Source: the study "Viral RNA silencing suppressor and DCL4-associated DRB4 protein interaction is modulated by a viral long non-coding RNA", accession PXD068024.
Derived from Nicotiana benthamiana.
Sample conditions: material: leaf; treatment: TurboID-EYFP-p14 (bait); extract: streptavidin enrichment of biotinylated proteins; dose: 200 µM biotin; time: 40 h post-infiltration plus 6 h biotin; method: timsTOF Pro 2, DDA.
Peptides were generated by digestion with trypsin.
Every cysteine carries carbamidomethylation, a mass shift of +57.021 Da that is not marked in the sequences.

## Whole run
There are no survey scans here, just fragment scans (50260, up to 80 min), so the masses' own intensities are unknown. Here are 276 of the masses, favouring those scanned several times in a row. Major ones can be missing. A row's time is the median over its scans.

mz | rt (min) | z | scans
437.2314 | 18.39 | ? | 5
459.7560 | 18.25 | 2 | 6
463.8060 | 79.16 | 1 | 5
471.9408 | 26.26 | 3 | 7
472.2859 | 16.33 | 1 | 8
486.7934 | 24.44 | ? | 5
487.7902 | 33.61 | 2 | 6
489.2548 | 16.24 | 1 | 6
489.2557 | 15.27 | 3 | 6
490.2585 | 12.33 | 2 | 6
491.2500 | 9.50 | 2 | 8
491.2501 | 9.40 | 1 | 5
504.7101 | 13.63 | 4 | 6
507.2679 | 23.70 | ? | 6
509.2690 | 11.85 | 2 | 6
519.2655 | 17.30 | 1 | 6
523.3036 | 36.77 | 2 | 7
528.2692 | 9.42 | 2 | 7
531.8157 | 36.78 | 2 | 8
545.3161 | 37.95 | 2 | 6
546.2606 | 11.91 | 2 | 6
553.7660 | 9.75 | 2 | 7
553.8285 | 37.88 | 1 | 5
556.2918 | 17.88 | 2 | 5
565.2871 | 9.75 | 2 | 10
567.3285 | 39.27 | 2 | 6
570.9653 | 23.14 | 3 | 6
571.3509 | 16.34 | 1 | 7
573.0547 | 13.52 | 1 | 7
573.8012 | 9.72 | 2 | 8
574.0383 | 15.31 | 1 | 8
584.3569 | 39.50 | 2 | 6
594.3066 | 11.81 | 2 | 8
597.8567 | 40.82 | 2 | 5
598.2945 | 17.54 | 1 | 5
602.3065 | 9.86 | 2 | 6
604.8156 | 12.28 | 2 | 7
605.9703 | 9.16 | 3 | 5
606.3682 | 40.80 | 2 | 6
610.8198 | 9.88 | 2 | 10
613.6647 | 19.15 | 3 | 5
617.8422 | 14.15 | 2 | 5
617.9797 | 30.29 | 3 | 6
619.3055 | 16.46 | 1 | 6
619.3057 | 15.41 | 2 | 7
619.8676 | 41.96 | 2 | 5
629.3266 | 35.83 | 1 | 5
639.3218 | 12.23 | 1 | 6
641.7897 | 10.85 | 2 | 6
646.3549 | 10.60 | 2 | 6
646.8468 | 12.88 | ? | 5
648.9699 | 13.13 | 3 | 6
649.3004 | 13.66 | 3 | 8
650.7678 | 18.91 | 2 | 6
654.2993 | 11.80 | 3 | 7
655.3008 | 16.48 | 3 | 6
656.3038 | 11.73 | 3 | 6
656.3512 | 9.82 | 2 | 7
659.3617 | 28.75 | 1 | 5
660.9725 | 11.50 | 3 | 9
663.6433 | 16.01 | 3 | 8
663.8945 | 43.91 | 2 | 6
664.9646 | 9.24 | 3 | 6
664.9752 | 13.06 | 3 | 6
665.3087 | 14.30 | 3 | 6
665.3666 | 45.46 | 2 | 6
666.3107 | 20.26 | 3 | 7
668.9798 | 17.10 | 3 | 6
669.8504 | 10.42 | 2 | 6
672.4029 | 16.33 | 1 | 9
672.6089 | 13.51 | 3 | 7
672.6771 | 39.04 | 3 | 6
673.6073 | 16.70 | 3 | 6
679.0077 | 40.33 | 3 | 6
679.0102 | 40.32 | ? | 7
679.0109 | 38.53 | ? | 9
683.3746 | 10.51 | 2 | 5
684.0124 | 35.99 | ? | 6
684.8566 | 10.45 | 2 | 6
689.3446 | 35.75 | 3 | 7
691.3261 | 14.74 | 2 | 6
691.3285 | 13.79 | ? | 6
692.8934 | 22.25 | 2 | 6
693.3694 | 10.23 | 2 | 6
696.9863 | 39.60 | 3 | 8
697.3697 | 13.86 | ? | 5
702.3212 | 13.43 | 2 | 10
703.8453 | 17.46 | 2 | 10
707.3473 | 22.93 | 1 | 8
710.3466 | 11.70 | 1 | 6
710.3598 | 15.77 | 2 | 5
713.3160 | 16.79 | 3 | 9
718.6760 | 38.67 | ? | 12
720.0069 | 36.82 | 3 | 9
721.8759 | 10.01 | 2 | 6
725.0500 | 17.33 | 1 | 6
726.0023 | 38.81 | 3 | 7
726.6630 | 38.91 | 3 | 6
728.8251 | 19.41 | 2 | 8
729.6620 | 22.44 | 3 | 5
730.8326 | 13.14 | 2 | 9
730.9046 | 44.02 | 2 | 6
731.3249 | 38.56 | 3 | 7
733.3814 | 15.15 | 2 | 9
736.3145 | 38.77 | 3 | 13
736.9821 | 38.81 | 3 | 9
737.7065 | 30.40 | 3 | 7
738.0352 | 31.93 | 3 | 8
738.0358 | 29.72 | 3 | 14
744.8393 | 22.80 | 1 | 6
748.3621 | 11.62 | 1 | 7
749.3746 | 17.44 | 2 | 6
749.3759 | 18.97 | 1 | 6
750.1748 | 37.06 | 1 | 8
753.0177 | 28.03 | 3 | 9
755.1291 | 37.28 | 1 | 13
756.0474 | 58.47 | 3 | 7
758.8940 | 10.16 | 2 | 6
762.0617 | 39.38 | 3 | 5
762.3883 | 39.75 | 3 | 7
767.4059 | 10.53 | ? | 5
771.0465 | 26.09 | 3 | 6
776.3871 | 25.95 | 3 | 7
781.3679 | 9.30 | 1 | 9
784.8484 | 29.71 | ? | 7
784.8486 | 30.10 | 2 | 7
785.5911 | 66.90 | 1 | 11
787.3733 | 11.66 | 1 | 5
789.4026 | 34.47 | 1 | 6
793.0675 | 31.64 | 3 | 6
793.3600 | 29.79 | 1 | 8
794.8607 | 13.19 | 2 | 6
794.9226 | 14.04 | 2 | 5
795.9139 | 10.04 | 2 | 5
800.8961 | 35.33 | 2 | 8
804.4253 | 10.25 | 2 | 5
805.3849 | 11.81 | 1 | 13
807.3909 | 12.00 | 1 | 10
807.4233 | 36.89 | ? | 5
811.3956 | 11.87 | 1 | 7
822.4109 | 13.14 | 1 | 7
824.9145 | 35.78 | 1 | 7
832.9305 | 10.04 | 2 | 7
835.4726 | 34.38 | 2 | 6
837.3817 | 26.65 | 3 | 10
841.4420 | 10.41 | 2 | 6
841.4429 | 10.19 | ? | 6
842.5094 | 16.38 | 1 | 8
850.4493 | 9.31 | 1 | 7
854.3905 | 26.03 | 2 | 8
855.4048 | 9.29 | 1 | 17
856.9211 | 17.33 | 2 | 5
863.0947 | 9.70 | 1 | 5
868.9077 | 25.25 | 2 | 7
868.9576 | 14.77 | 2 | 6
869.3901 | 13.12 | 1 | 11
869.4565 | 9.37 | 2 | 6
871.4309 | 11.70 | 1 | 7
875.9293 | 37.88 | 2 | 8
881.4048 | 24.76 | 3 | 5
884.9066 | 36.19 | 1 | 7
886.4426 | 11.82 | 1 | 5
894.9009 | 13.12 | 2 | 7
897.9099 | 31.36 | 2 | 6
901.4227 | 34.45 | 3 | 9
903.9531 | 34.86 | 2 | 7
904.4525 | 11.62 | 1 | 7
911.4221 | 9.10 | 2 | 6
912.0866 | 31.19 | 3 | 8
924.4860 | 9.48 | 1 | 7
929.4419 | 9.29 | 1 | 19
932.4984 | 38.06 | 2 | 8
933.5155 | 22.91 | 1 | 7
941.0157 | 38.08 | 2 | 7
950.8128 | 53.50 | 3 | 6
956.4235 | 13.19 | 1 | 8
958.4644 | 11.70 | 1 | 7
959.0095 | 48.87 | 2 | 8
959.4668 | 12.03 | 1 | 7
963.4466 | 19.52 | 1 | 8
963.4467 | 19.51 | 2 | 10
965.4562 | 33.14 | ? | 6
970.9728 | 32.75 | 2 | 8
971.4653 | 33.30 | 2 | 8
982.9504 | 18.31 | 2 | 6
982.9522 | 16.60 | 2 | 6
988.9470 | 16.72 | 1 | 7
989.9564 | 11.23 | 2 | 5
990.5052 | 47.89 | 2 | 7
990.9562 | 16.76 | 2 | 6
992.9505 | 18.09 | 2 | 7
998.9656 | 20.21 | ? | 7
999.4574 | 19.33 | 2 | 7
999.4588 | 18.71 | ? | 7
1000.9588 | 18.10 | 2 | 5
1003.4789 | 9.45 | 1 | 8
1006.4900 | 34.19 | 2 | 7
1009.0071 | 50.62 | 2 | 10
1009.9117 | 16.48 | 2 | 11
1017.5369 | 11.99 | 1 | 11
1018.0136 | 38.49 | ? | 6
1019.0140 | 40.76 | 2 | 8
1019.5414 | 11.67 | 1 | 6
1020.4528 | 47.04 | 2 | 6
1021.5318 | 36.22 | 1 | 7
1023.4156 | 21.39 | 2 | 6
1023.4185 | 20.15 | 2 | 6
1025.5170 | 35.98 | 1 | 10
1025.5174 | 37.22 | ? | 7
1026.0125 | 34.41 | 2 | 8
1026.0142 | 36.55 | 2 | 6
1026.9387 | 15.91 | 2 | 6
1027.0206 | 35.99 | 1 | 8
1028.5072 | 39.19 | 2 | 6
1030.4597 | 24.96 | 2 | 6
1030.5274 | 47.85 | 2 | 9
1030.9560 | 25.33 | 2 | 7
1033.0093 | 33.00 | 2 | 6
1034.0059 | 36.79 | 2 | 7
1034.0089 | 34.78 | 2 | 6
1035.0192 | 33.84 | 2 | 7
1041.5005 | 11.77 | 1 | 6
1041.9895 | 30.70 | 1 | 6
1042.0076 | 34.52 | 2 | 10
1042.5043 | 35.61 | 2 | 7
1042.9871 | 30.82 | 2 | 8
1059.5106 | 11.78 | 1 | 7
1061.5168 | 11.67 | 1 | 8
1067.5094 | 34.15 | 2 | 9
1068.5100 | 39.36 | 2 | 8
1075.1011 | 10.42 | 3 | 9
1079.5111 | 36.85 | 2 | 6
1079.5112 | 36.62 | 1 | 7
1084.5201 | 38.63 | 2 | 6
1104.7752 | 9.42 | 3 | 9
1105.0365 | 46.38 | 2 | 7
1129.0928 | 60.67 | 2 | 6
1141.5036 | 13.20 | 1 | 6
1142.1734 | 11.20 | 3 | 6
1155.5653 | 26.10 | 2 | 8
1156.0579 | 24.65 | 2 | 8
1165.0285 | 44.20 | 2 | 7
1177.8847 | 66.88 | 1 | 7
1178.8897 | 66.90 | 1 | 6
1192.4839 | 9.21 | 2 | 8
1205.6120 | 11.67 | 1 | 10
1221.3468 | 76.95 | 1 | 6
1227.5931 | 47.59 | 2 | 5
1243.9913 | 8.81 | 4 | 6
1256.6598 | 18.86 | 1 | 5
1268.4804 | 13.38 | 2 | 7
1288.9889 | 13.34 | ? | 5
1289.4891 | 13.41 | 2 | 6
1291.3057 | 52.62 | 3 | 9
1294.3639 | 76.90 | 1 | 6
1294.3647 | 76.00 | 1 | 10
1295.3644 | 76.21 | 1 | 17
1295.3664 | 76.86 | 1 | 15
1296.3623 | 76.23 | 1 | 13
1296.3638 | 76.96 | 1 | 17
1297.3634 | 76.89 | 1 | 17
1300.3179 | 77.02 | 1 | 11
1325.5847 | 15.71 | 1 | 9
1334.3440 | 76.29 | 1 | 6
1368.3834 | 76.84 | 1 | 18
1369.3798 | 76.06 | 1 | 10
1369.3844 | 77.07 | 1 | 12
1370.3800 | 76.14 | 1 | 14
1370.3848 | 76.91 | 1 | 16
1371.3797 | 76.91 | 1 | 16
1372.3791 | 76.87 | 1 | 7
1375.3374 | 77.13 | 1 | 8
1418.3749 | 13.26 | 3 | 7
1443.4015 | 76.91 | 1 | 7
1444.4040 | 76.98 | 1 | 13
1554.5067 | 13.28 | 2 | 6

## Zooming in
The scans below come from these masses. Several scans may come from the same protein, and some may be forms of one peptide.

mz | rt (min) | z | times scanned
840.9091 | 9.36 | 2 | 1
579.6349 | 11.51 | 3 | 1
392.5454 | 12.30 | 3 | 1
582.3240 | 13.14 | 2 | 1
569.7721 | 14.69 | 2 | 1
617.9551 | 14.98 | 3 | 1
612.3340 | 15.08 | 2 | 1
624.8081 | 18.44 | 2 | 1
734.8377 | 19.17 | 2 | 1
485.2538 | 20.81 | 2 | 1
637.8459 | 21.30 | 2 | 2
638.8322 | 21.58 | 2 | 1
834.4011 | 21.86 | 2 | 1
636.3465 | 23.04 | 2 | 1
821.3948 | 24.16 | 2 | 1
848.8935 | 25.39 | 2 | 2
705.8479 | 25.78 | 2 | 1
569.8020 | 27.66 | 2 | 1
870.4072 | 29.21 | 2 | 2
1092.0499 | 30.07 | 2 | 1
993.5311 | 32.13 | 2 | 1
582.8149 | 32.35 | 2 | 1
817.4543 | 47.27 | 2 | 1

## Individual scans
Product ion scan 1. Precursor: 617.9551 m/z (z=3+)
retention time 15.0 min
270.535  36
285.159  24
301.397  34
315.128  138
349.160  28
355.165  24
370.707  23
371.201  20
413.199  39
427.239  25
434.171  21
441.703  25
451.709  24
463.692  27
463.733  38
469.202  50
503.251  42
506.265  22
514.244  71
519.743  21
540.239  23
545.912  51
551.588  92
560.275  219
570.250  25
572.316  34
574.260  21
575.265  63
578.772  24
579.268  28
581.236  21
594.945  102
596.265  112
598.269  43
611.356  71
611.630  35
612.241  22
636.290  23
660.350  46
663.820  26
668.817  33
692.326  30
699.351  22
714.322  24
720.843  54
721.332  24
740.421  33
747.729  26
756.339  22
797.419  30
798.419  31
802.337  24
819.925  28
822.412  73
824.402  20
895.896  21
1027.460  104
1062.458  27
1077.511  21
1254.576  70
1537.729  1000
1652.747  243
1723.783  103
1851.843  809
Peptide call: no reliable match

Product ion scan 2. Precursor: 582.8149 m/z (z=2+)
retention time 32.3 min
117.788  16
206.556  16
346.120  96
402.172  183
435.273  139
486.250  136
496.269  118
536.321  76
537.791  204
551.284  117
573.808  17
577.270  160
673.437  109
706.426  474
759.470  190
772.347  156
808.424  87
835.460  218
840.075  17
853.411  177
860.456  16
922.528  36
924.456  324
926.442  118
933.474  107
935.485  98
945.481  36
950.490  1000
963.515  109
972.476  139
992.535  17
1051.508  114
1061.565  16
Peptide call: TLDEGLTFIR - 0.99
Assignments:
117.788  16 "?"
206.556  16 "?"
346.120  96 "?"
402.172  183 "?"
435.273  139 "y3"
486.250  136 "?"
496.269  118 "?"
536.321  76 "y4"
537.791  204 "?"
551.284  117 "?"
573.808  17 "precursor-H2O^2+"
577.270  160 "?"
673.437  109 "?"
706.426  474 "y6"
759.470  190 "?"
772.347  156 "?"
808.424  87 "?"
835.460  218 "y7"
840.075  17 "?"
853.411  177 "?"
860.456  16 "?"
922.528  36 "?"
924.456  324 "?"
926.442  118 "?"
933.474  107 "y8-NH3"
935.485  98 "?"
945.481  36 "?"
950.490  1000 "y8"
963.515  109 "?"
972.476  139 "?"
992.535  17 "?"
1051.508  114 "?"
1061.565  16 "?"

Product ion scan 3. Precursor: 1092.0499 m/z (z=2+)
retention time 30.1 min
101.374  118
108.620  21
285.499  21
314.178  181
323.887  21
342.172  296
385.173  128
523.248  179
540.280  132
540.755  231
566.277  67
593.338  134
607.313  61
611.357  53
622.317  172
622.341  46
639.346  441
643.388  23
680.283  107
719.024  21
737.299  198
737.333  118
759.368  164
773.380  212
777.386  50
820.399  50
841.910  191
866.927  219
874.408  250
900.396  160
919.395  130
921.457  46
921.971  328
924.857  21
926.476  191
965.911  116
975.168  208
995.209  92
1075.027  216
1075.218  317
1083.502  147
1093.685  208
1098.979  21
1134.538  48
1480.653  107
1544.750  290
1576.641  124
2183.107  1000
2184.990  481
Peptide call: NAGVPTVPGSDGLLQSTEEGVR - 0.60
Assignments:
101.374  118 "?"
108.620  21 "?"
285.499  21 "?"
314.178  181 "y3-NH3"
323.887  21 "?"
342.172  296 "b4"
385.173  128 "?"
523.248  179 "b6-NH3"
540.280  132 "b6"
540.755  231 "?"
566.277  67 "?"
593.338  134 "?"
607.313  61 "?"
611.357  53 "?"
622.317  172 "b7-NH3"
622.341  46 "?"
639.346  441 "b7"
643.388  23 "?"
680.283  107 "?"
719.024  21 "?"
737.299  198 "?"
737.333  118 "?"
759.368  164 "y7-H2O"
773.380  212 "?"
777.386  50 "y7"
820.399  50 "?"
841.910  191 "?"
866.927  219 "?"
874.408  250 "?"
900.396  160 "?"
919.395  130 "?"
921.457  46 "y18^2+"
921.971  328 "?"
924.857  21 "?"
926.476  191 "?"
965.911  116 "?"
975.168  208 "?"
995.209  92 "?"
1075.027  216 "?"
1075.218  317 "?"
1083.502  147 "?"
1093.685  208 "?"
1098.979  21 "?"
1134.538  48 "?"
1480.653  107 "?"
1544.750  290 "y15"
1576.641  124 "?"
2183.107  1000 "?"
2184.990  481 "?"

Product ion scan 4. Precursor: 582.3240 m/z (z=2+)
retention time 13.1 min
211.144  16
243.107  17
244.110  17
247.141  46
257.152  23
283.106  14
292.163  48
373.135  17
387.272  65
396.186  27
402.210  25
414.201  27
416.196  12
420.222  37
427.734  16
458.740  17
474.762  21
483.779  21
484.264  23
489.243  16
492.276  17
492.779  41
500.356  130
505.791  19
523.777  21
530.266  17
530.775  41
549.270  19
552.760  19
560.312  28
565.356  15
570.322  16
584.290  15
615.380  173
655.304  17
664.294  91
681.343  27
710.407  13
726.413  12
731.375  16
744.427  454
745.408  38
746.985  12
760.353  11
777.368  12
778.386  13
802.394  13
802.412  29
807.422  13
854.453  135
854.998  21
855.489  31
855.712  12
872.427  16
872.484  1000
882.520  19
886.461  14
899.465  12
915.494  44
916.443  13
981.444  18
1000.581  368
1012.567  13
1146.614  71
Peptide call: YKQEDIVLR - 0.99
Assignments:
211.144  16 "?"
243.107  17 "?"
244.110  17 "?"
247.141  46 "?"
257.152  23 "?"
283.106  14 "?"
292.163  48 "b2"
373.135  17 "internal QED"
387.272  65 "y3"
396.186  27 "?"
402.210  25 "b3-H2O"
414.201  27 "?"
416.196  12 "?"
420.222  37 "b3"
427.734  16 "y7-H2O^2+"
458.740  17 "?"
474.762  21 "?"
483.779  21 "?"
484.264  23 "?"
489.243  16 "?"
492.276  17 "y8-NH3^2+"
492.779  41 "?"
500.356  130 "y4"
505.791  19 "?"
523.777  21 "?"
530.266  17 "?"
530.775  41 "?"
549.270  19 "b4"
552.760  19 "?"
560.312  28 "?"
565.356  15 "?"
570.322  16 "?"
584.290  15 "?"
615.380  173 "y5"
655.304  17 "?"
664.294  91 "b5"
681.343  27 "?"
710.407  13 "?"
726.413  12 "y6-H2O"
731.375  16 "?"
744.427  454 "y6"
745.408  38 "?"
746.985  12 "?"
760.353  11 "b6-NH3"
777.368  12 "b6"
778.386  13 "?"
802.394  13 "?"
802.412  29 "?"
807.422  13 "?"
854.453  135 "?"
854.998  21 "?"
855.489  31 "?"
855.712  12 "?"
872.427  16 "?"
872.484  1000 "y7"
882.520  19 "?"
886.461  14 "?"
899.465  12 "?"
915.494  44 "?"
916.443  13 "?"
981.444  18 "?"
1000.581  368 "y8"
1012.567  13 "?"
1146.614  71 "?"

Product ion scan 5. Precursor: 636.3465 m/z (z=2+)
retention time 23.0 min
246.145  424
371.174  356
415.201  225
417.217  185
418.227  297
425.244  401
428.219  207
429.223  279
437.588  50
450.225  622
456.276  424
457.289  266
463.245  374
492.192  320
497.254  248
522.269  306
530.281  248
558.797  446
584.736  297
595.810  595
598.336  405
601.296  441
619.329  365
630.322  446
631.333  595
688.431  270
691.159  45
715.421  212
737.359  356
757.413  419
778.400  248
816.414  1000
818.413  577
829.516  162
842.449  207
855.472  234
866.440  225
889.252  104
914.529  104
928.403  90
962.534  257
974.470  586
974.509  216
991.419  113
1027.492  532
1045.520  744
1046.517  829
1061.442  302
Peptide call: ILAGTWNVGQGR - 0.90
Assignments:
246.145  424 "?"
371.174  356 "?"
415.201  225 "?"
417.217  185 "y4"
418.227  297 "?"
425.244  401 "?"
428.219  207 "?"
429.223  279 "?"
437.588  50 "?"
450.225  622 "y8-H2O^2+"
456.276  424 "b5"
457.289  266 "?"
463.245  374 "?"
492.192  320 "?"
497.254  248 "?"
522.269  306 "?"
530.281  248 "?"
558.797  446 "?"
584.736  297 "?"
595.810  595 "?"
598.336  405 "?"
601.296  441 "?"
619.329  365 "?"
630.322  446 "y6"
631.333  595 "?"
688.431  270 "?"
691.159  45 "?"
715.421  212 "?"
737.359  356 "?"
757.413  419 "?"
778.400  248 "?"
816.414  1000 "y7"
818.413  577 "?"
829.516  162 "?"
842.449  207 "?"
855.472  234 "b8"
866.440  225 "?"
889.252  104 "?"
914.529  104 "?"
928.403  90 "?"
962.534  257 "?"
974.470  586 "y9"
974.509  216 "?"
991.419  113 "?"
1027.492  532 "y10-H2O"
1045.520  744 "y10"
1046.517  829 "y10 iso1"
1061.442  302 "?"

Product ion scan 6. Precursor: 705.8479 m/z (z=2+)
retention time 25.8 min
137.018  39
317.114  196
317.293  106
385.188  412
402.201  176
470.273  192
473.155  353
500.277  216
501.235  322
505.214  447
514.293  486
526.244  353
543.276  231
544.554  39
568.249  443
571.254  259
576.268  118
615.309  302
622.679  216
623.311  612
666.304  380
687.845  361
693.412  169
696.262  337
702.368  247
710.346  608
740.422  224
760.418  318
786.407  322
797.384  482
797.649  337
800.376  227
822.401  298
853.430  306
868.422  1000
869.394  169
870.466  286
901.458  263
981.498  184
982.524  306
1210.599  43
Peptide call: SNDILASSGDYLR - 0.99
Assignments:
137.018  39 "?"
317.114  196 "b3"
317.293  106 "?"
385.188  412 "?"
402.201  176 "?"
470.273  192 "?"
473.155  353 "?"
500.277  216 "?"
501.235  322 "?"
505.214  447 "?"
514.293  486 "?"
526.244  353 "b5-NH3"
543.276  231 "b5"
544.554  39 "?"
568.249  443 "?"
571.254  259 "?"
576.268  118 "?"
615.309  302 "?"
622.679  216 "?"
623.311  612 "y5"
666.304  380 "?"
687.845  361 "?"
693.412  169 "?"
696.262  337 "?"
702.368  247 "?"
710.346  608 "y6"
740.422  224 "?"
760.418  318 "?"
786.407  322 "?"
797.384  482 "y7"
797.649  337 "?"
800.376  227 "?"
822.401  298 "?"
853.430  306 "?"
868.422  1000 "y8"
869.394  169 "?"
870.466  286 "?"
901.458  263 "?"
981.498  184 "y9"
982.524  306 "?"
1210.599  43 "?"

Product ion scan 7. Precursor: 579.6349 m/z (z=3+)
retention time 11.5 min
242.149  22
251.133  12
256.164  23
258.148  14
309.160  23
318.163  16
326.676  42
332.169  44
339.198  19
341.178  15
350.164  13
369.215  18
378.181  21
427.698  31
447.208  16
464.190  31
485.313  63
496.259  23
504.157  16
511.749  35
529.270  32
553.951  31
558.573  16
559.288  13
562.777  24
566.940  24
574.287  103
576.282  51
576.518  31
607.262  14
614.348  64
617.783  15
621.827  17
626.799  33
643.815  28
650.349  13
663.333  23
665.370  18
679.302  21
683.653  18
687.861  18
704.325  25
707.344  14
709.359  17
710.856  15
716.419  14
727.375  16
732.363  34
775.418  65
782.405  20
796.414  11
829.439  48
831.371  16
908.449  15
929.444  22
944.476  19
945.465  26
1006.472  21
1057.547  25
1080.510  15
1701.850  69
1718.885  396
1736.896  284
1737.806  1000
Peptide call: QRPNPSLDNTEPLQK - 0.99
Assignments:
242.149  22 "?"
251.133  12 "?"
256.164  23 "?"
258.148  14 "y2-NH3"
309.160  23 "?"
318.163  16 "?"
326.676  42 "?"
332.169  44 "b6-NH3^2+"
339.198  19 "?"
341.178  15 "?"
350.164  13 "?"
369.215  18 "?"
378.181  21 "?"
427.698  31 "?"
447.208  16 "?"
464.190  31 "?"
485.313  63 "y4"
496.259  23 "b4"
504.157  16 "?"
511.749  35 "b9^2+"
529.270  32 "y9^2+"
553.951  31 "?"
558.573  16 "?"
559.288  13 "?"
562.777  24 "?"
566.940  24 "?"
574.287  103 "?"
576.282  51 "b5-NH3"
576.518  31 "?"
607.262  14 "?"
614.348  64 "y5"
617.783  15 "b11-H2O^2+"
621.827  17 "?"
626.799  33 "b11^2+"
643.815  28 "?"
650.349  13 "?"
663.333  23 "b6-NH3"
665.370  18 "?"
679.302  21 "?"
683.653  18 "?"
687.861  18 "?"
704.325  25 "?"
707.344  14 "?"
709.359  17 "?"
710.856  15 "?"
716.419  14 "?"
727.375  16 "?"
732.363  34 "?"
775.418  65 "b7-H2O"
782.405  20 "?"
796.414  11 "y14-NH3^2+"
829.439  48 "y7"
831.371  16 "?"
908.449  15 "b8"
929.444  22 "?"
944.476  19 "y8"
945.465  26 "?"
1006.472  21 "?"
1057.547  25 "y9"
1080.510  15 "?"
1701.850  69 "?"
1718.885  396 "?"
1736.896  284 "?"
1737.806  1000 "?"

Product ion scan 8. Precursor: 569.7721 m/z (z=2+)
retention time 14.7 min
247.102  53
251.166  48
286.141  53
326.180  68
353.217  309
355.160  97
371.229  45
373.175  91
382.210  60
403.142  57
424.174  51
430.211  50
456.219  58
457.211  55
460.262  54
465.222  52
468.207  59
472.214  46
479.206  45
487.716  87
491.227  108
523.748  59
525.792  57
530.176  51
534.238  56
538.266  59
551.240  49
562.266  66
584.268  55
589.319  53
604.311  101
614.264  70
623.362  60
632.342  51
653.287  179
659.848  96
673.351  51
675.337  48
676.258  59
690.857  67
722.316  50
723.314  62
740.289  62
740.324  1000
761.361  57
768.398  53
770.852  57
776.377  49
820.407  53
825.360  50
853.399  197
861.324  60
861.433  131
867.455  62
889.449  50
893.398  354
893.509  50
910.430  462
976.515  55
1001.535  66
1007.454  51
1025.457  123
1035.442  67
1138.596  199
Peptide call: LDGISYDEAR - 0.99
Assignments:
247.102  53 "?"
251.166  48 "?"
286.141  53 "b3"
326.180  68 "?"
353.217  309 "?"
355.160  97 "?"
371.229  45 "?"
373.175  91 "internal DGIS"
382.210  60 "?"
403.142  57 "?"
424.174  51 "?"
430.211  50 "?"
456.219  58 "?"
457.211  55 "?"
460.262  54 "?"
465.222  52 "?"
468.207  59 "?"
472.214  46 "y4-H2O"
479.206  45 "?"
487.716  87 "?"
491.227  108 "?"
523.748  59 "?"
525.792  57 "?"
530.176  51 "?"
534.238  56 "?"
538.266  59 "?"
551.240  49 "?"
562.266  66 "?"
584.268  55 "?"
589.319  53 "?"
604.311  101 "?"
614.264  70 "?"
623.362  60 "?"
632.342  51 "?"
653.287  179 "y5"
659.848  96 "?"
673.351  51 "?"
675.337  48 "?"
676.258  59 "?"
690.857  67 "?"
722.316  50 "y6-H2O"
723.314  62 "?"
740.289  62 "?"
740.324  1000 "y6"
761.361  57 "?"
768.398  53 "?"
770.852  57 "?"
776.377  49 "?"
820.407  53 "?"
825.360  50 "?"
853.399  197 "?"
861.324  60 "?"
861.433  131 "?"
867.455  62 "?"
889.449  50 "?"
893.398  354 "b8"
893.509  50 "?"
910.430  462 "y8"
976.515  55 "?"
1001.535  66 "?"
1007.454  51 "y9-H2O"
1025.457  123 "y9"
1035.442  67 "?"
1138.596  199 "?"

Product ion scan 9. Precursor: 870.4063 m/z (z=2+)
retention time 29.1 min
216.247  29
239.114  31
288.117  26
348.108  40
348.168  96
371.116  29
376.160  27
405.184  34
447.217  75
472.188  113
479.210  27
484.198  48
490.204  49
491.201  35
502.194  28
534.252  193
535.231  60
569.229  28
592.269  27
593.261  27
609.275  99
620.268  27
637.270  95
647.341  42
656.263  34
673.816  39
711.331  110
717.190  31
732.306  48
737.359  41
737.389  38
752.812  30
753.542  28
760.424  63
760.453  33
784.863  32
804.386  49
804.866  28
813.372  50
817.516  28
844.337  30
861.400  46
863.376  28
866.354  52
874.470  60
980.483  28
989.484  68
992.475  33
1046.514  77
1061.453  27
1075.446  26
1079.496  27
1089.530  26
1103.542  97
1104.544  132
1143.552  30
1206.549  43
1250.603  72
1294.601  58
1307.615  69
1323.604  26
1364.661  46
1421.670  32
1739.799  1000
Peptide call: no reliable match

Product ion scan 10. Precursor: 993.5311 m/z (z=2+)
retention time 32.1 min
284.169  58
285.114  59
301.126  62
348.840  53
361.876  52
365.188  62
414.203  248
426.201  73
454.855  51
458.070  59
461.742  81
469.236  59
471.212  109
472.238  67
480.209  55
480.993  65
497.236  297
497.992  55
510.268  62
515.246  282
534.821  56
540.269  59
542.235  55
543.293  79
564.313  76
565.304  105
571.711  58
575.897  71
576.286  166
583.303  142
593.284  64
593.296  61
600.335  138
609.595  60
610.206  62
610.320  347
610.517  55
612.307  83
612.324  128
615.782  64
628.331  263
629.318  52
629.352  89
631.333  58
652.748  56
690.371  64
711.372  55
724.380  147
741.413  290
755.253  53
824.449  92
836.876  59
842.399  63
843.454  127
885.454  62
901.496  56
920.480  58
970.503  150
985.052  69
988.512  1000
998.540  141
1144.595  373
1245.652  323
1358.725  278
Peptide call: ALNDTIITGVPTTIEYHK - 0.99
Assignments:
284.169  58 "y2"
285.114  59 "?"
301.126  62 "?"
348.840  53 "?"
361.876  52 "?"
365.188  62 "?"
414.203  248 "b4"
426.201  73 "?"
454.855  51 "?"
458.070  59 "?"
461.742  81 "?"
469.236  59 "?"
471.212  109 "?"
472.238  67 "?"
480.209  55 "?"
480.993  65 "?"
497.236  297 "b5-H2O"
497.992  55 "?"
510.268  62 "?"
515.246  282 "b5"
534.821  56 "?"
540.269  59 "?"
542.235  55 "?"
543.293  79 "?"
564.313  76 "?"
565.304  105 "?"
571.711  58 "?"
575.897  71 "?"
576.286  166 "y4"
583.303  142 "?"
593.284  64 "?"
593.296  61 "?"
600.335  138 "a6"
609.595  60 "?"
610.206  62 "?"
610.320  347 "b6-H2O"
610.517  55 "?"
612.307  83 "?"
612.324  128 "?"
615.782  64 "?"
628.331  263 "b6"
629.318  52 "?"
629.352  89 "?"
631.333  58 "?"
652.748  56 "?"
690.371  64 "?"
711.372  55 "?"
724.380  147 "b7-NH3"
741.413  290 "b7"
755.253  53 "?"
824.449  92 "b8-H2O"
836.876  59 "?"
842.399  63 "?"
843.454  127 "?"
885.454  62 "?"
901.496  56 "?"
920.480  58 "b17^2+"
970.503  150 "y8-H2O"
985.052  69 "?"
988.512  1000 "y8"
998.540  141 "b10"
1144.595  373 "y10"
1245.652  323 "y11"
1358.725  278 "y12"

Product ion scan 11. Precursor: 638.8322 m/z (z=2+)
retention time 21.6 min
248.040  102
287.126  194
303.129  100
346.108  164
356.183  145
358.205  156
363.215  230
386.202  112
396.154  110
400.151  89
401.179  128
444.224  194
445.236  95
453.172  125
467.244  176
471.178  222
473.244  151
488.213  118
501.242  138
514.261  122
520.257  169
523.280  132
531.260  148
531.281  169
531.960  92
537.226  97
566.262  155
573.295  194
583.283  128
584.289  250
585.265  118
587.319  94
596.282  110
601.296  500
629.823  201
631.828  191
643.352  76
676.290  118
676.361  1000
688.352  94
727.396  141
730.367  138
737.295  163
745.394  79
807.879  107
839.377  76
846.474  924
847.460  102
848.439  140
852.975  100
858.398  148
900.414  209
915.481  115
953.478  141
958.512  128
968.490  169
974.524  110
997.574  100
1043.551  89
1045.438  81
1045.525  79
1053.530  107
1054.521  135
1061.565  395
Peptide call: SQSQGLPEFVGK - 0.85
Assignments:
248.040  102 "?"
287.126  194 "?"
303.129  100 "b3"
346.108  164 "?"
356.183  145 "?"
358.205  156 "?"
363.215  230 "?"
386.202  112 "internal SQGL"
396.154  110 "?"
400.151  89 "?"
401.179  128 "internal QSQG"
444.224  194 "?"
445.236  95 "?"
453.172  125 "?"
467.244  176 "?"
471.178  222 "b5-NH3"
473.244  151 "?"
488.213  118 "b5"
501.242  138 "?"
514.261  122 "?"
520.257  169 "?"
523.280  132 "?"
531.260  148 "?"
531.281  169 "y10^2+"
531.960  92 "?"
537.226  97 "?"
566.262  155 "?"
573.295  194 "a6"
583.283  128 "b6-H2O"
584.289  250 "?"
585.265  118 "?"
587.319  94 "?"
596.282  110 "?"
601.296  500 "b6"
629.823  201 "precursor-H2O^2+"
631.828  191 "?"
643.352  76 "?"
676.290  118 "?"
676.361  1000 "y6"
688.352  94 "?"
727.396  141 "?"
730.367  138 "?"
737.295  163 "?"
745.394  79 "?"
807.879  107 "?"
839.377  76 "?"
846.474  924 "y8"
847.460  102 "?"
848.439  140 "?"
852.975  100 "?"
858.398  148 "?"
900.414  209 "?"
915.481  115 "?"
953.478  141 "?"
958.512  128 "?"
968.490  169 "?"
974.524  110 "y9"
997.574  100 "?"
1043.551  89 "y10-H2O"
1045.438  81 "?"
1045.525  79 "?"
1053.530  107 "?"
1054.521  135 "?"
1061.565  395 "y10"

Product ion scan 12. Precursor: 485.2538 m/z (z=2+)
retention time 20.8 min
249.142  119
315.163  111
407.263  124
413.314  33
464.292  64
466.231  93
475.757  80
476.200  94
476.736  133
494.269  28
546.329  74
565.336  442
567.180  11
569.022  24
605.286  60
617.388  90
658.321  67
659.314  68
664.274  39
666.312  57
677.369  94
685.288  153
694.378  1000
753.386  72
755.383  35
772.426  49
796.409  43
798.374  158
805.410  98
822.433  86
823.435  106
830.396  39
Peptide call: FQETGIFK - 0.99
Assignments:
249.142  119 "?"
315.163  111 "?"
407.263  124 "y3"
413.314  33 "?"
464.292  64 "y4"
466.231  93 "?"
475.757  80 "?"
476.200  94 "?"
476.736  133 "precursor-NH3^2+"
494.269  28 "?"
546.329  74 "?"
565.336  442 "y5"
567.180  11 "?"
569.022  24 "?"
605.286  60 "?"
617.388  90 "?"
658.321  67 "b6-H2O"
659.314  68 "b6-NH3"
664.274  39 "?"
666.312  57 "?"
677.369  94 "?"
685.288  153 "?"
694.378  1000 "y6"
753.386  72 "?"
755.383  35 "?"
772.426  49 "?"
796.409  43 "?"
798.374  158 "?"
805.410  98 "y7-NH3"
822.433  86 "y7"
823.435  106 "?"
830.396  39 "?"

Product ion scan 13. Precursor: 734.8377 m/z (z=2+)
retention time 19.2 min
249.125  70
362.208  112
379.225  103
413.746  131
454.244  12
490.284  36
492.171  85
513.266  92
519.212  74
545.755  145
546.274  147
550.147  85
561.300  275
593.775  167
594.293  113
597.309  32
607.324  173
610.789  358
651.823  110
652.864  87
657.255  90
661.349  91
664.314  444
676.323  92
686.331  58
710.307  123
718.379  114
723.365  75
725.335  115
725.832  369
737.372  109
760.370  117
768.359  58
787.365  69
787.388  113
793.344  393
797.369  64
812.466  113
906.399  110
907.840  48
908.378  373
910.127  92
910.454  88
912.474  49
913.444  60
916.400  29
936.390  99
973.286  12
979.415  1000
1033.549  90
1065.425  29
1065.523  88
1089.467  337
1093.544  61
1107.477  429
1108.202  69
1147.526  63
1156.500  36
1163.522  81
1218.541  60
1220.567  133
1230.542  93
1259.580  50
Peptide call: TFLQADEQTMER - 0.99
Assignments:
249.125  70 "b2"
362.208  112 "b3"
379.225  103 "?"
413.746  131 "?"
454.244  12 "?"
490.284  36 "?"
492.171  85 "?"
513.266  92 "?"
519.212  74 "?"
545.755  145 "?"
546.274  147 "?"
550.147  85 "?"
561.300  275 "b5"
593.775  167 "?"
594.293  113 "?"
597.309  32 "?"
607.324  173 "?"
610.789  358 "y10^2+"
651.823  110 "?"
652.864  87 "?"
657.255  90 "?"
661.349  91 "?"
664.314  444 "y5"
676.323  92 "b6"
686.331  58 "?"
710.307  123 "?"
718.379  114 "?"
723.365  75 "?"
725.335  115 "?"
725.832  369 "precursor-H2O^2+"
737.372  109 "?"
760.370  117 "?"
768.359  58 "?"
787.365  69 "b7-H2O"
787.388  113 "?"
793.344  393 "y6"
797.369  64 "?"
812.466  113 "?"
906.399  110 "?"
907.840  48 "?"
908.378  373 "y7"
910.127  92 "?"
910.454  88 "?"
912.474  49 "?"
913.444  60 "?"
916.400  29 "b8-NH3"
936.390  99 "?"
973.286  12 "?"
979.415  1000 "y8"
1033.549  90 "?"
1065.425  29 "?"
1065.523  88 "?"
1089.467  337 "y9-H2O"
1093.544  61 "?"
1107.477  429 "y9"
1108.202  69 "?"
1147.526  63 "b10-H2O"
1156.500  36 "?"
1163.522  81 "?"
1218.541  60 "?"
1220.567  133 "y10"
1230.542  93 "?"
1259.580  50 "?"

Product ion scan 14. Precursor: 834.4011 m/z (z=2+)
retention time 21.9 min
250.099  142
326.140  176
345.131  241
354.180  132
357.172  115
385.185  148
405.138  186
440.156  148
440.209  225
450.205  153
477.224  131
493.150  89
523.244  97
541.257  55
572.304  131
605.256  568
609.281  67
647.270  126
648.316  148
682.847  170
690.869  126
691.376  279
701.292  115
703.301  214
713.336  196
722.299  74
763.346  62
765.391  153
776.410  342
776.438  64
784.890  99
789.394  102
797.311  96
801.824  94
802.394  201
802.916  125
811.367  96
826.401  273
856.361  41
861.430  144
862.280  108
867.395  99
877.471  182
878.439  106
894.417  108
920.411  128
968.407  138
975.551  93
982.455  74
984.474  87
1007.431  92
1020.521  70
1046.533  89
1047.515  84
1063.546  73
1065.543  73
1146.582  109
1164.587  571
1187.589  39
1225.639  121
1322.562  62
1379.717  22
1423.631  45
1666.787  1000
Peptide call: M[Oxidation]GAEVTWTENSVTVK - 0.90
Assignments:
250.099  142 "?"
326.140  176 "?"
345.131  241 "?"
354.180  132 "?"
357.172  115 "?"
385.185  148 "?"
405.138  186 "b4"
440.156  148 "?"
440.209  225 "b5-CH4SO"
450.205  153 "?"
477.224  131 "?"
493.150  89 "?"
523.244  97 "?"
541.257  55 "b6-CH4SO"
572.304  131 "?"
605.256  568 "b6"
609.281  67 "?"
647.270  126 "?"
648.316  148 "?"
682.847  170 "?"
690.869  126 "?"
691.376  279 "?"
701.292  115 "?"
703.301  214 "?"
713.336  196 "?"
722.299  74 "?"
763.346  62 "?"
765.391  153 "?"
776.410  342 "y7"
776.438  64 "?"
784.890  99 "?"
789.394  102 "?"
797.311  96 "?"
801.824  94 "?"
802.394  201 "precursor-CH4SO^2+"
802.916  125 "?"
811.367  96 "?"
826.401  273 "?"
856.361  41 "?"
861.430  144 "?"
862.280  108 "?"
867.395  99 "?"
877.471  182 "y8"
878.439  106 "?"
894.417  108 "?"
920.411  128 "?"
968.407  138 "?"
975.551  93 "?"
982.455  74 "?"
984.474  87 "?"
1007.431  92 "?"
1020.521  70 "?"
1046.533  89 "y9-NH3"
1047.515  84 "?"
1063.546  73 "y9"
1065.543  73 "?"
1146.582  109 "y10-H2O"
1164.587  571 "y10"
1187.589  39 "?"
1225.639  121 "?"
1322.562  62 "?"
1379.717  22 "?"
1423.631  45 "?"
1666.787  1000 "?"

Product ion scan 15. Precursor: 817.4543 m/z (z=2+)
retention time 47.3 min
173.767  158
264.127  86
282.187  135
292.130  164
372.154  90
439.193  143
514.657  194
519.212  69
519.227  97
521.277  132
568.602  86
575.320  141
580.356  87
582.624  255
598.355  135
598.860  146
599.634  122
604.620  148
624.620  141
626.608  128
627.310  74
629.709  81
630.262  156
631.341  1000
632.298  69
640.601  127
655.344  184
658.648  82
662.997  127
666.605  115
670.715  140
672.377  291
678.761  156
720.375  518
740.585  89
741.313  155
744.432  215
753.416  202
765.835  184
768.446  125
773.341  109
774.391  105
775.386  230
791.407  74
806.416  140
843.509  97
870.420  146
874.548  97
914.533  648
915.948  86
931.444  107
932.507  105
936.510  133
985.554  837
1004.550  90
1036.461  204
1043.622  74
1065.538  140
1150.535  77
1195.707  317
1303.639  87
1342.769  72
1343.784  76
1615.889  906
Peptide call: QYFPLAAVIGQDAIK - 0.99
Assignments:
173.767  158 "?"
264.127  86 "?"
282.187  135 "?"
292.130  164 "b2"
372.154  90 "internal GQDA"
439.193  143 "b3"
514.657  194 "?"
519.212  69 "?"
519.227  97 "b4-NH3"
521.277  132 "internal YFPL"
568.602  86 "?"
575.320  141 "?"
580.356  87 "?"
582.624  255 "?"
598.355  135 "y12^2+"
598.860  146 "y12^2+ iso1"
599.634  122 "?"
604.620  148 "?"
624.620  141 "?"
626.608  128 "?"
627.310  74 "?"
629.709  81 "?"
630.262  156 "?"
631.341  1000 "y6"
632.298  69 "b5-NH3"
640.601  127 "?"
655.344  184 "?"
658.648  82 "?"
662.997  127 "?"
666.605  115 "?"
670.715  140 "?"
672.377  291 "?"
678.761  156 "?"
720.375  518 "b6"
740.585  89 "?"
741.313  155 "?"
744.432  215 "y7"
753.416  202 "y14^2+"
765.835  184 "?"
768.446  125 "?"
773.341  109 "?"
774.391  105 "b7-NH3"
775.386  230 "?"
791.407  74 "b7"
806.416  140 "?"
843.509  97 "y8"
870.420  146 "?"
874.548  97 "?"
914.533  648 "y9"
915.948  86 "?"
931.444  107 "?"
932.507  105 "?"
936.510  133 "?"
985.554  837 "y10"
1004.550  90 "?"
1036.461  204 "?"
1043.622  74 "?"
1065.538  140 "?"
1150.535  77 "?"
1195.707  317 "y12"
1303.639  87 "?"
1342.769  72 "y13"
1343.784  76 "y13 iso1"
1615.889  906 "?"

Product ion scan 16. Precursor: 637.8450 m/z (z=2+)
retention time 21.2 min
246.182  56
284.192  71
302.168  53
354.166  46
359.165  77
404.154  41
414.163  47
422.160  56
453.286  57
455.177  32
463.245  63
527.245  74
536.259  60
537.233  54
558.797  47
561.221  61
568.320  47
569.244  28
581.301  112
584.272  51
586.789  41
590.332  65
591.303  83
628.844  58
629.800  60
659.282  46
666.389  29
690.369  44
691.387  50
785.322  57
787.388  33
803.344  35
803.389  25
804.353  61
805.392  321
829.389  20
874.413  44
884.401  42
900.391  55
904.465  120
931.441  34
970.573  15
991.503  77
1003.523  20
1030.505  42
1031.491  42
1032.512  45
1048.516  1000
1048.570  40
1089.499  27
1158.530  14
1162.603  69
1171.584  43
Peptide call: LIGSVDVEESVK - 0.99
Assignments:
246.182  56 "y2"
284.192  71 "b3"
302.168  53 "?"
354.166  46 "?"
359.165  77 "?"
404.154  41 "?"
414.163  47 "?"
422.160  56 "?"
453.286  57 "?"
455.177  32 "?"
463.245  63 "?"
527.245  74 "?"
536.259  60 "?"
537.233  54 "?"
558.797  47 "?"
561.221  61 "?"
568.320  47 "?"
569.244  28 "?"
581.301  112 "y11^2+"
584.272  51 "?"
586.789  41 "?"
590.332  65 "?"
591.303  83 "y5"
628.844  58 "precursor-H2O^2+"
629.800  60 "?"
659.282  46 "?"
666.389  29 "b7-H2O"
690.369  44 "y6"
691.387  50 "?"
785.322  57 "?"
787.388  33 "y7-H2O"
803.344  35 "?"
803.389  25 "?"
804.353  61 "?"
805.392  321 "y7"
829.389  20 "?"
874.413  44 "?"
884.401  42 "?"
900.391  55 "?"
904.465  120 "y8"
931.441  34 "?"
970.573  15 "?"
991.503  77 "y9"
1003.523  20 "?"
1030.505  42 "y10-H2O"
1031.491  42 "y10-NH3"
1032.512  45 "?"
1048.516  1000 "y10"
1048.570  40 "?"
1089.499  27 "?"
1158.530  14 "?"
1162.603  69 "?"
1171.584  43 "?"

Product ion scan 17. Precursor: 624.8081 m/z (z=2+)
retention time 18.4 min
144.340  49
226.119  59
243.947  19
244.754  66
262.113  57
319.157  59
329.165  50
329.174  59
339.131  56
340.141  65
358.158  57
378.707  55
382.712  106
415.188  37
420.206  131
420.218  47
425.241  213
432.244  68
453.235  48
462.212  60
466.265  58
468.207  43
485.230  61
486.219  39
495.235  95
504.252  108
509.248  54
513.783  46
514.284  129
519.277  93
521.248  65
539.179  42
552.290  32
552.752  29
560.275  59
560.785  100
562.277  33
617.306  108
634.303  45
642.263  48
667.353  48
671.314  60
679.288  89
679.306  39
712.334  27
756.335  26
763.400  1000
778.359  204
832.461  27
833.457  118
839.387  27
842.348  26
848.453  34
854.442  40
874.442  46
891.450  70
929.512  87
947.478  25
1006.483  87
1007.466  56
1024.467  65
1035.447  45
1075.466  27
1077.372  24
Peptide call: no reliable match

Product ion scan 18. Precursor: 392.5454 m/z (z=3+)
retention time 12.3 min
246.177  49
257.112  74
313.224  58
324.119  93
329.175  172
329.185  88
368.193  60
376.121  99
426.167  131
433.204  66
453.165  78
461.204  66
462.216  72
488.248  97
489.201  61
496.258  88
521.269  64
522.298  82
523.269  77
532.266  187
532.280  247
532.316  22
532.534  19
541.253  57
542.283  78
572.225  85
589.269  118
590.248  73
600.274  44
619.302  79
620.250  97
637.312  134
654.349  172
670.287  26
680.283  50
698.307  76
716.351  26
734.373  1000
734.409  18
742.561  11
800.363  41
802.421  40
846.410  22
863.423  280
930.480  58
Peptide call: LAKEPDEFVK - 0.99
Assignments:
246.177  49 "y2"
257.112  74 "?"
313.224  58 "b3"
324.119  93 "?"
329.175  172 "?"
329.185  88 "internal AKE"
368.193  60 "?"
376.121  99 "?"
426.167  131 "?"
433.204  66 "?"
453.165  78 "?"
461.204  66 "?"
462.216  72 "?"
488.248  97 "?"
489.201  61 "internal PDEF"
496.258  88 "y8^2+"
521.269  64 "?"
522.298  82 "y4"
523.269  77 "y9-NH3^2+"
532.266  187 "?"
532.280  247 "?"
532.316  22 "?"
532.534  19 "?"
541.253  57 "?"
542.283  78 "?"
572.225  85 "?"
589.269  118 "?"
590.248  73 "?"
600.274  44 "?"
619.302  79 "y5-H2O"
620.250  97 "?"
637.312  134 "y5"
654.349  172 "b6"
670.287  26 "?"
680.283  50 "?"
698.307  76 "?"
716.351  26 "y6-H2O"
734.373  1000 "y6"
734.409  18 "?"
742.561  11 "?"
800.363  41 "?"
802.421  40 "?"
846.410  22 "?"
863.423  280 "y7"
930.480  58 "?"

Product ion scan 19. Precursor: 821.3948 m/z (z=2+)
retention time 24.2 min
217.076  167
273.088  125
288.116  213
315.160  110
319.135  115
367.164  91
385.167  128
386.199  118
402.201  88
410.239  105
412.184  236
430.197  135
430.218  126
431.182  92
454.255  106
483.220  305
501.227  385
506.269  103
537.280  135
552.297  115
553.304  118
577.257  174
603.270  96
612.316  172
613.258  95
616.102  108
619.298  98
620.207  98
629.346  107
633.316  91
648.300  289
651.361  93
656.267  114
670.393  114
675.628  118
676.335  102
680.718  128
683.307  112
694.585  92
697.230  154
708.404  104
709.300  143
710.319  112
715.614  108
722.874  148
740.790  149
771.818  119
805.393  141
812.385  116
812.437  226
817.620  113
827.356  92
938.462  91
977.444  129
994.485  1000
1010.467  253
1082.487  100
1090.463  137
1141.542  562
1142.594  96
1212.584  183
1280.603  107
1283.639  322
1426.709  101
Peptide call: SEAAAAFGNDGVYLEK - 0.99
Assignments:
217.076  167 "?"
273.088  125 "?"
288.116  213 "b3"
315.160  110 "?"
319.135  115 "?"
367.164  91 "?"
385.167  128 "?"
386.199  118 "?"
402.201  88 "?"
410.239  105 "?"
412.184  236 "b5-H2O"
430.197  135 "b5"
430.218  126 "?"
431.182  92 "?"
454.255  106 "?"
483.220  305 "b6-H2O"
501.227  385 "b6"
506.269  103 "?"
537.280  135 "?"
552.297  115 "y4"
553.304  118 "?"
577.257  174 "?"
603.270  96 "?"
612.316  172 "?"
613.258  95 "?"
616.102  108 "?"
619.298  98 "?"
620.207  98 "?"
629.346  107 "?"
633.316  91 "y12-H2O^2+"
648.300  289 "b7"
651.361  93 "y5"
656.267  114 "?"
670.393  114 "?"
675.628  118 "?"
676.335  102 "?"
680.718  128 "?"
683.307  112 "?"
694.585  92 "?"
697.230  154 "?"
708.404  104 "y6"
709.300  143 "?"
710.319  112 "?"
715.614  108 "?"
722.874  148 "?"
740.790  149 "?"
771.818  119 "?"
805.393  141 "y7-H2O"
812.385  116 "precursor-H2O^2+"
812.437  226 "?"
817.620  113 "?"
827.356  92 "?"
938.462  91 "?"
977.444  129 "y9-NH3"
994.485  1000 "y9"
1010.467  253 "?"
1082.487  100 "?"
1090.463  137 "b12"
1141.542  562 "y10"
1142.594  96 "?"
1212.584  183 "y11"
1280.603  107 "?"
1283.639  322 "y12"
1426.709  101 "?"

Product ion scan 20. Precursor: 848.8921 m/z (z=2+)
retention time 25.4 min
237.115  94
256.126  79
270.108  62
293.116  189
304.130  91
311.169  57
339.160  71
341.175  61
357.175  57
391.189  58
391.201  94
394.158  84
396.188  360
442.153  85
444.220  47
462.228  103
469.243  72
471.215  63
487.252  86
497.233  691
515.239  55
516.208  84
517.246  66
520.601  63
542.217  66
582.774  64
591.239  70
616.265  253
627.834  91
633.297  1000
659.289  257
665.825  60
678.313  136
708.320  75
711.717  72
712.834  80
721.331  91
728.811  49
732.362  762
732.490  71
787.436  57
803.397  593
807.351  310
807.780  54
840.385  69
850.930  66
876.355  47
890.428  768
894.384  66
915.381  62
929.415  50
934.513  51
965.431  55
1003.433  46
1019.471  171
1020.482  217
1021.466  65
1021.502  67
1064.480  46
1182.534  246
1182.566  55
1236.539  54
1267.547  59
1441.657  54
Peptide call: unassigned

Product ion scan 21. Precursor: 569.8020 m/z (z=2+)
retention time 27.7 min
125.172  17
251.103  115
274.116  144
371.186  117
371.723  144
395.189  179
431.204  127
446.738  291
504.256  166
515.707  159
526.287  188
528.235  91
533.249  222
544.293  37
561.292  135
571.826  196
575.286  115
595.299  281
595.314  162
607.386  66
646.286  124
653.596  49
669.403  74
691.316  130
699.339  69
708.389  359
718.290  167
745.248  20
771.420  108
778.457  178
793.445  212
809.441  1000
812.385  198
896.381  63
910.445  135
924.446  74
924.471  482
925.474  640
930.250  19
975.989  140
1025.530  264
Peptide call: LTDTLDSFVK - 0.99
Assignments:
125.172  17 "?"
251.103  115 "?"
274.116  144 "?"
371.186  117 "?"
371.723  144 "?"
395.189  179 "?"
431.204  127 "?"
446.738  291 "?"
504.256  166 "y9-H2O^2+"
515.707  159 "?"
526.287  188 "b5-H2O"
528.235  91 "?"
533.249  222 "?"
544.293  37 "b5"
561.292  135 "precursor-NH3^2+"
571.826  196 "?"
575.286  115 "?"
595.299  281 "?"
595.314  162 "y5"
607.386  66 "?"
646.286  124 "?"
653.596  49 "?"
669.403  74 "?"
691.316  130 "?"
699.339  69 "?"
708.389  359 "y6"
718.290  167 "?"
745.248  20 "?"
771.420  108 "?"
778.457  178 "?"
793.445  212 "?"
809.441  1000 "y7"
812.385  198 "?"
896.381  63 "?"
910.445  135 "?"
924.446  74 "?"
924.471  482 "y8"
925.474  640 "?"
930.250  19 "?"
975.989  140 "?"
1025.530  264 "y9"

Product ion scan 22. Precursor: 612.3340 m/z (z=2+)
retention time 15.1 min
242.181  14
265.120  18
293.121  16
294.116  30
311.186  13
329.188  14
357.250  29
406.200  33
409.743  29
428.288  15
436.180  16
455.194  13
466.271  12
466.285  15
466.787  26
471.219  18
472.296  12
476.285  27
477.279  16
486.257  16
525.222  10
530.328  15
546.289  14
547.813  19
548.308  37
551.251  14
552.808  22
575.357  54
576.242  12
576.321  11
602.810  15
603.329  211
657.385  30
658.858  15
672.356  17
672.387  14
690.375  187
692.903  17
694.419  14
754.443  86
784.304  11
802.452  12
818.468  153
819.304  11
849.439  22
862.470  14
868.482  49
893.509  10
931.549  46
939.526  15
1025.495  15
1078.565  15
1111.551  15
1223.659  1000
Peptide call: EYLKDVTISR - 0.99
Assignments:
242.181  14 "?"
265.120  18 "a2"
293.121  16 "?"
294.116  30 "?"
311.186  13 "?"
329.188  14 "?"
357.250  29 "?"
406.200  33 "b3"
409.743  29 "y7^2+"
428.288  15 "?"
436.180  16 "?"
455.194  13 "?"
466.271  12 "?"
466.285  15 "y8^2+"
466.787  26 "?"
471.219  18 "?"
472.296  12 "?"
476.285  27 "y4"
477.279  16 "?"
486.257  16 "?"
525.222  10 "?"
530.328  15 "?"
546.289  14 "?"
547.813  19 "y9^2+"
548.308  37 "?"
551.251  14 "?"
552.808  22 "?"
575.357  54 "y5"
576.242  12 "?"
576.321  11 "?"
602.810  15 "?"
603.329  211 "precursor-H2O^2+"
657.385  30 "?"
658.858  15 "?"
672.356  17 "y6-H2O"
672.387  14 "?"
690.375  187 "y6"
692.903  17 "?"
694.419  14 "?"
754.443  86 "?"
784.304  11 "?"
802.452  12 "?"
818.468  153 "y7"
819.304  11 "?"
849.439  22 "b7"
862.470  14 "?"
868.482  49 "?"
893.509  10 "?"
931.549  46 "y8"
939.526  15 "?"
1025.495  15 "?"
1078.565  15 "?"
1111.551  15 "?"
1223.659  1000 "?"

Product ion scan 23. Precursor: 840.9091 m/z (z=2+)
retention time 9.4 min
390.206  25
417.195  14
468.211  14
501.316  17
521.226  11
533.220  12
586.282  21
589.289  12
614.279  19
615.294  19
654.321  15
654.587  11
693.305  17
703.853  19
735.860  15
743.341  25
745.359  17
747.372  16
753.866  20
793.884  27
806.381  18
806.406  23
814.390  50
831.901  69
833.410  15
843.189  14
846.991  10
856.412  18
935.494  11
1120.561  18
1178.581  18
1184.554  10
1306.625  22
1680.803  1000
Peptide call: SSTVEGADKLSTDQSR - 0.90
Assignments:
390.206  25 "y3"
417.195  14 "?"
468.211  14 "?"
501.316  17 "?"
521.226  11 "?"
533.220  12 "?"
586.282  21 "?"
589.289  12 "y11^2+"
614.279  19 "b7-H2O"
615.294  19 "?"
654.321  15 "?"
654.587  11 "?"
693.305  17 "y6"
703.853  19 "?"
735.860  15 "?"
743.341  25 "?"
745.359  17 "y14-NH3^2+"
747.372  16 "?"
753.866  20 "y14^2+"
793.884  27 "?"
806.381  18 "?"
806.406  23 "y7"
814.390  50 "?"
831.901  69 "precursor-H2O^2+"
833.410  15 "?"
843.189  14 "?"
846.991  10 "?"
856.412  18 "?"
935.494  11 "?"
1120.561  18 "y10"
1178.581  18 "?"
1184.554  10 "?"
1306.625  22 "y12"
1680.803  1000 "?"

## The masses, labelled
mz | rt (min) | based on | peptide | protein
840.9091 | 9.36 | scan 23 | SSTVEGADKLSTDQSR | beta-ketoacyl-[acyl-carrier-protein] synthase III (A0A1U7VXS4)
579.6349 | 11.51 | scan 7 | QRPNPSLDNTEPLQK | Vacuolar protein sorting-associated protein 13A (A0A1U7VZ05)
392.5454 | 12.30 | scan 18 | LAKEPDEFVK | Biotin carboxylase (A0A1U7VAS9)
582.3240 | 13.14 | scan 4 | YKQEDIVLR | Biotin carboxylase (A0A1U7VAS9)
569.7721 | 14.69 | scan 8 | LDGISYDEAR | Type II inositol polyphosphate 5-phosphatase 15 isoform X1 (A0A1S4BDY2)
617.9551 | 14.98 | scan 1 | unlabelled | -
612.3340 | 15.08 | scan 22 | EYLKDVTISR | CHLD
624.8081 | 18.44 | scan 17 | unlabelled | -
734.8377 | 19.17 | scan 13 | TFLQADEQTMER | Sorting nexin 1 (A0A1U7VH51)
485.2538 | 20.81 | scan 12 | FQETGIFK | Sorting nexin 1 (A0A1U7VH51)
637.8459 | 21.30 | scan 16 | LIGSVDVEESVK | CHLD
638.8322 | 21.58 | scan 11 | SQSQGLPEFVGK | Type II inositol polyphosphate 5-phosphatase 15 isoform X1 (A0A1S4BDY2)
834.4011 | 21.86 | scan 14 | M[Oxidation]GAEVTWTENSVTVK | EPSPS-1 (or a close relative)
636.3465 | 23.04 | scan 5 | ILAGTWNVGQGR | Type II inositol polyphosphate 5-phosphatase 15 isoform X1 (A0A1S4BDY2)
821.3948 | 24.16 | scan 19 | SEAAAAFGNDGVYLEK | Biotin carboxylase (A0A1U7VAS9)
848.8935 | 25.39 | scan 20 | unlabelled | -
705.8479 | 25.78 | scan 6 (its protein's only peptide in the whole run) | SNDILASSGDYLR | Protein TRANSPARENT TESTA GLABRA 1 (A0A1U7X728) (rests on one peptide)
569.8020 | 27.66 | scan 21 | LTDTLDSFVK | Vacuolar protein sorting-associated protein 13A (A0A1U7VZ05)
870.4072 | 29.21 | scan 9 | unlabelled | -
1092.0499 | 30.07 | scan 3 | NAGVPTVPGSDGLLQSTEEGVR (uncertain) | Biotin carboxylase (A0A1U7VAS9), if the peptide is right
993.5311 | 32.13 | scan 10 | ALNDTIITGVPTTIEYHK | Biotin carboxylase (A0A1U7VAS9)
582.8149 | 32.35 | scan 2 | TLDEGLTFIR | Type II inositol polyphosphate 5-phosphatase 15 isoform X1 (A0A1S4BDY2)
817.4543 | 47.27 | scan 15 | QYFPLAAVIGQDAIK | CHLD

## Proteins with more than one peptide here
- Scans 2, 5, 8 and 11: 4 peptides of Type II inositol polyphosphate 5-phosphatase 15 isoform X1 (LOC107807236, A0A1S4BDY2, Nicotiana tabacum). These scans cover residues 125-136, 595-606, 669-678 and 851-860 of its 1191 residues.
- Scans 4, 10, 18 and 19: 4 peptides of Biotin carboxylase (LOC104211567, A0A1U7VAS9, Nicotiana sylvestris). These scans cover residues 239-248, 255-270, 392-400 and 475-492 of its 536 residues. Scan 3 may belong here too.
- Scans 7 and 21: 2 peptides of Vacuolar protein sorting-associated protein 13A (LOC104220932, A0A1U7VZ05, Nicotiana sylvestris). These scans cover residues 269-283 and 1115-1124 of its 1323 residues.
- Scans 12 and 13: 2 peptides of Sorting nexin 1 (LOC104215982, A0A1U7VH51, Nicotiana sylvestris). These scans cover residues 133-144 and 147-154 of its 401 residues.
- Scans 15, 16 and 22: 3 peptides of Magnesium-chelatase subunit ChlD, chloroplastic (CHLD, O24133, Nicotiana tabacum). These scans cover residues 78-92, 186-197 and 329-338 of its 758 residues.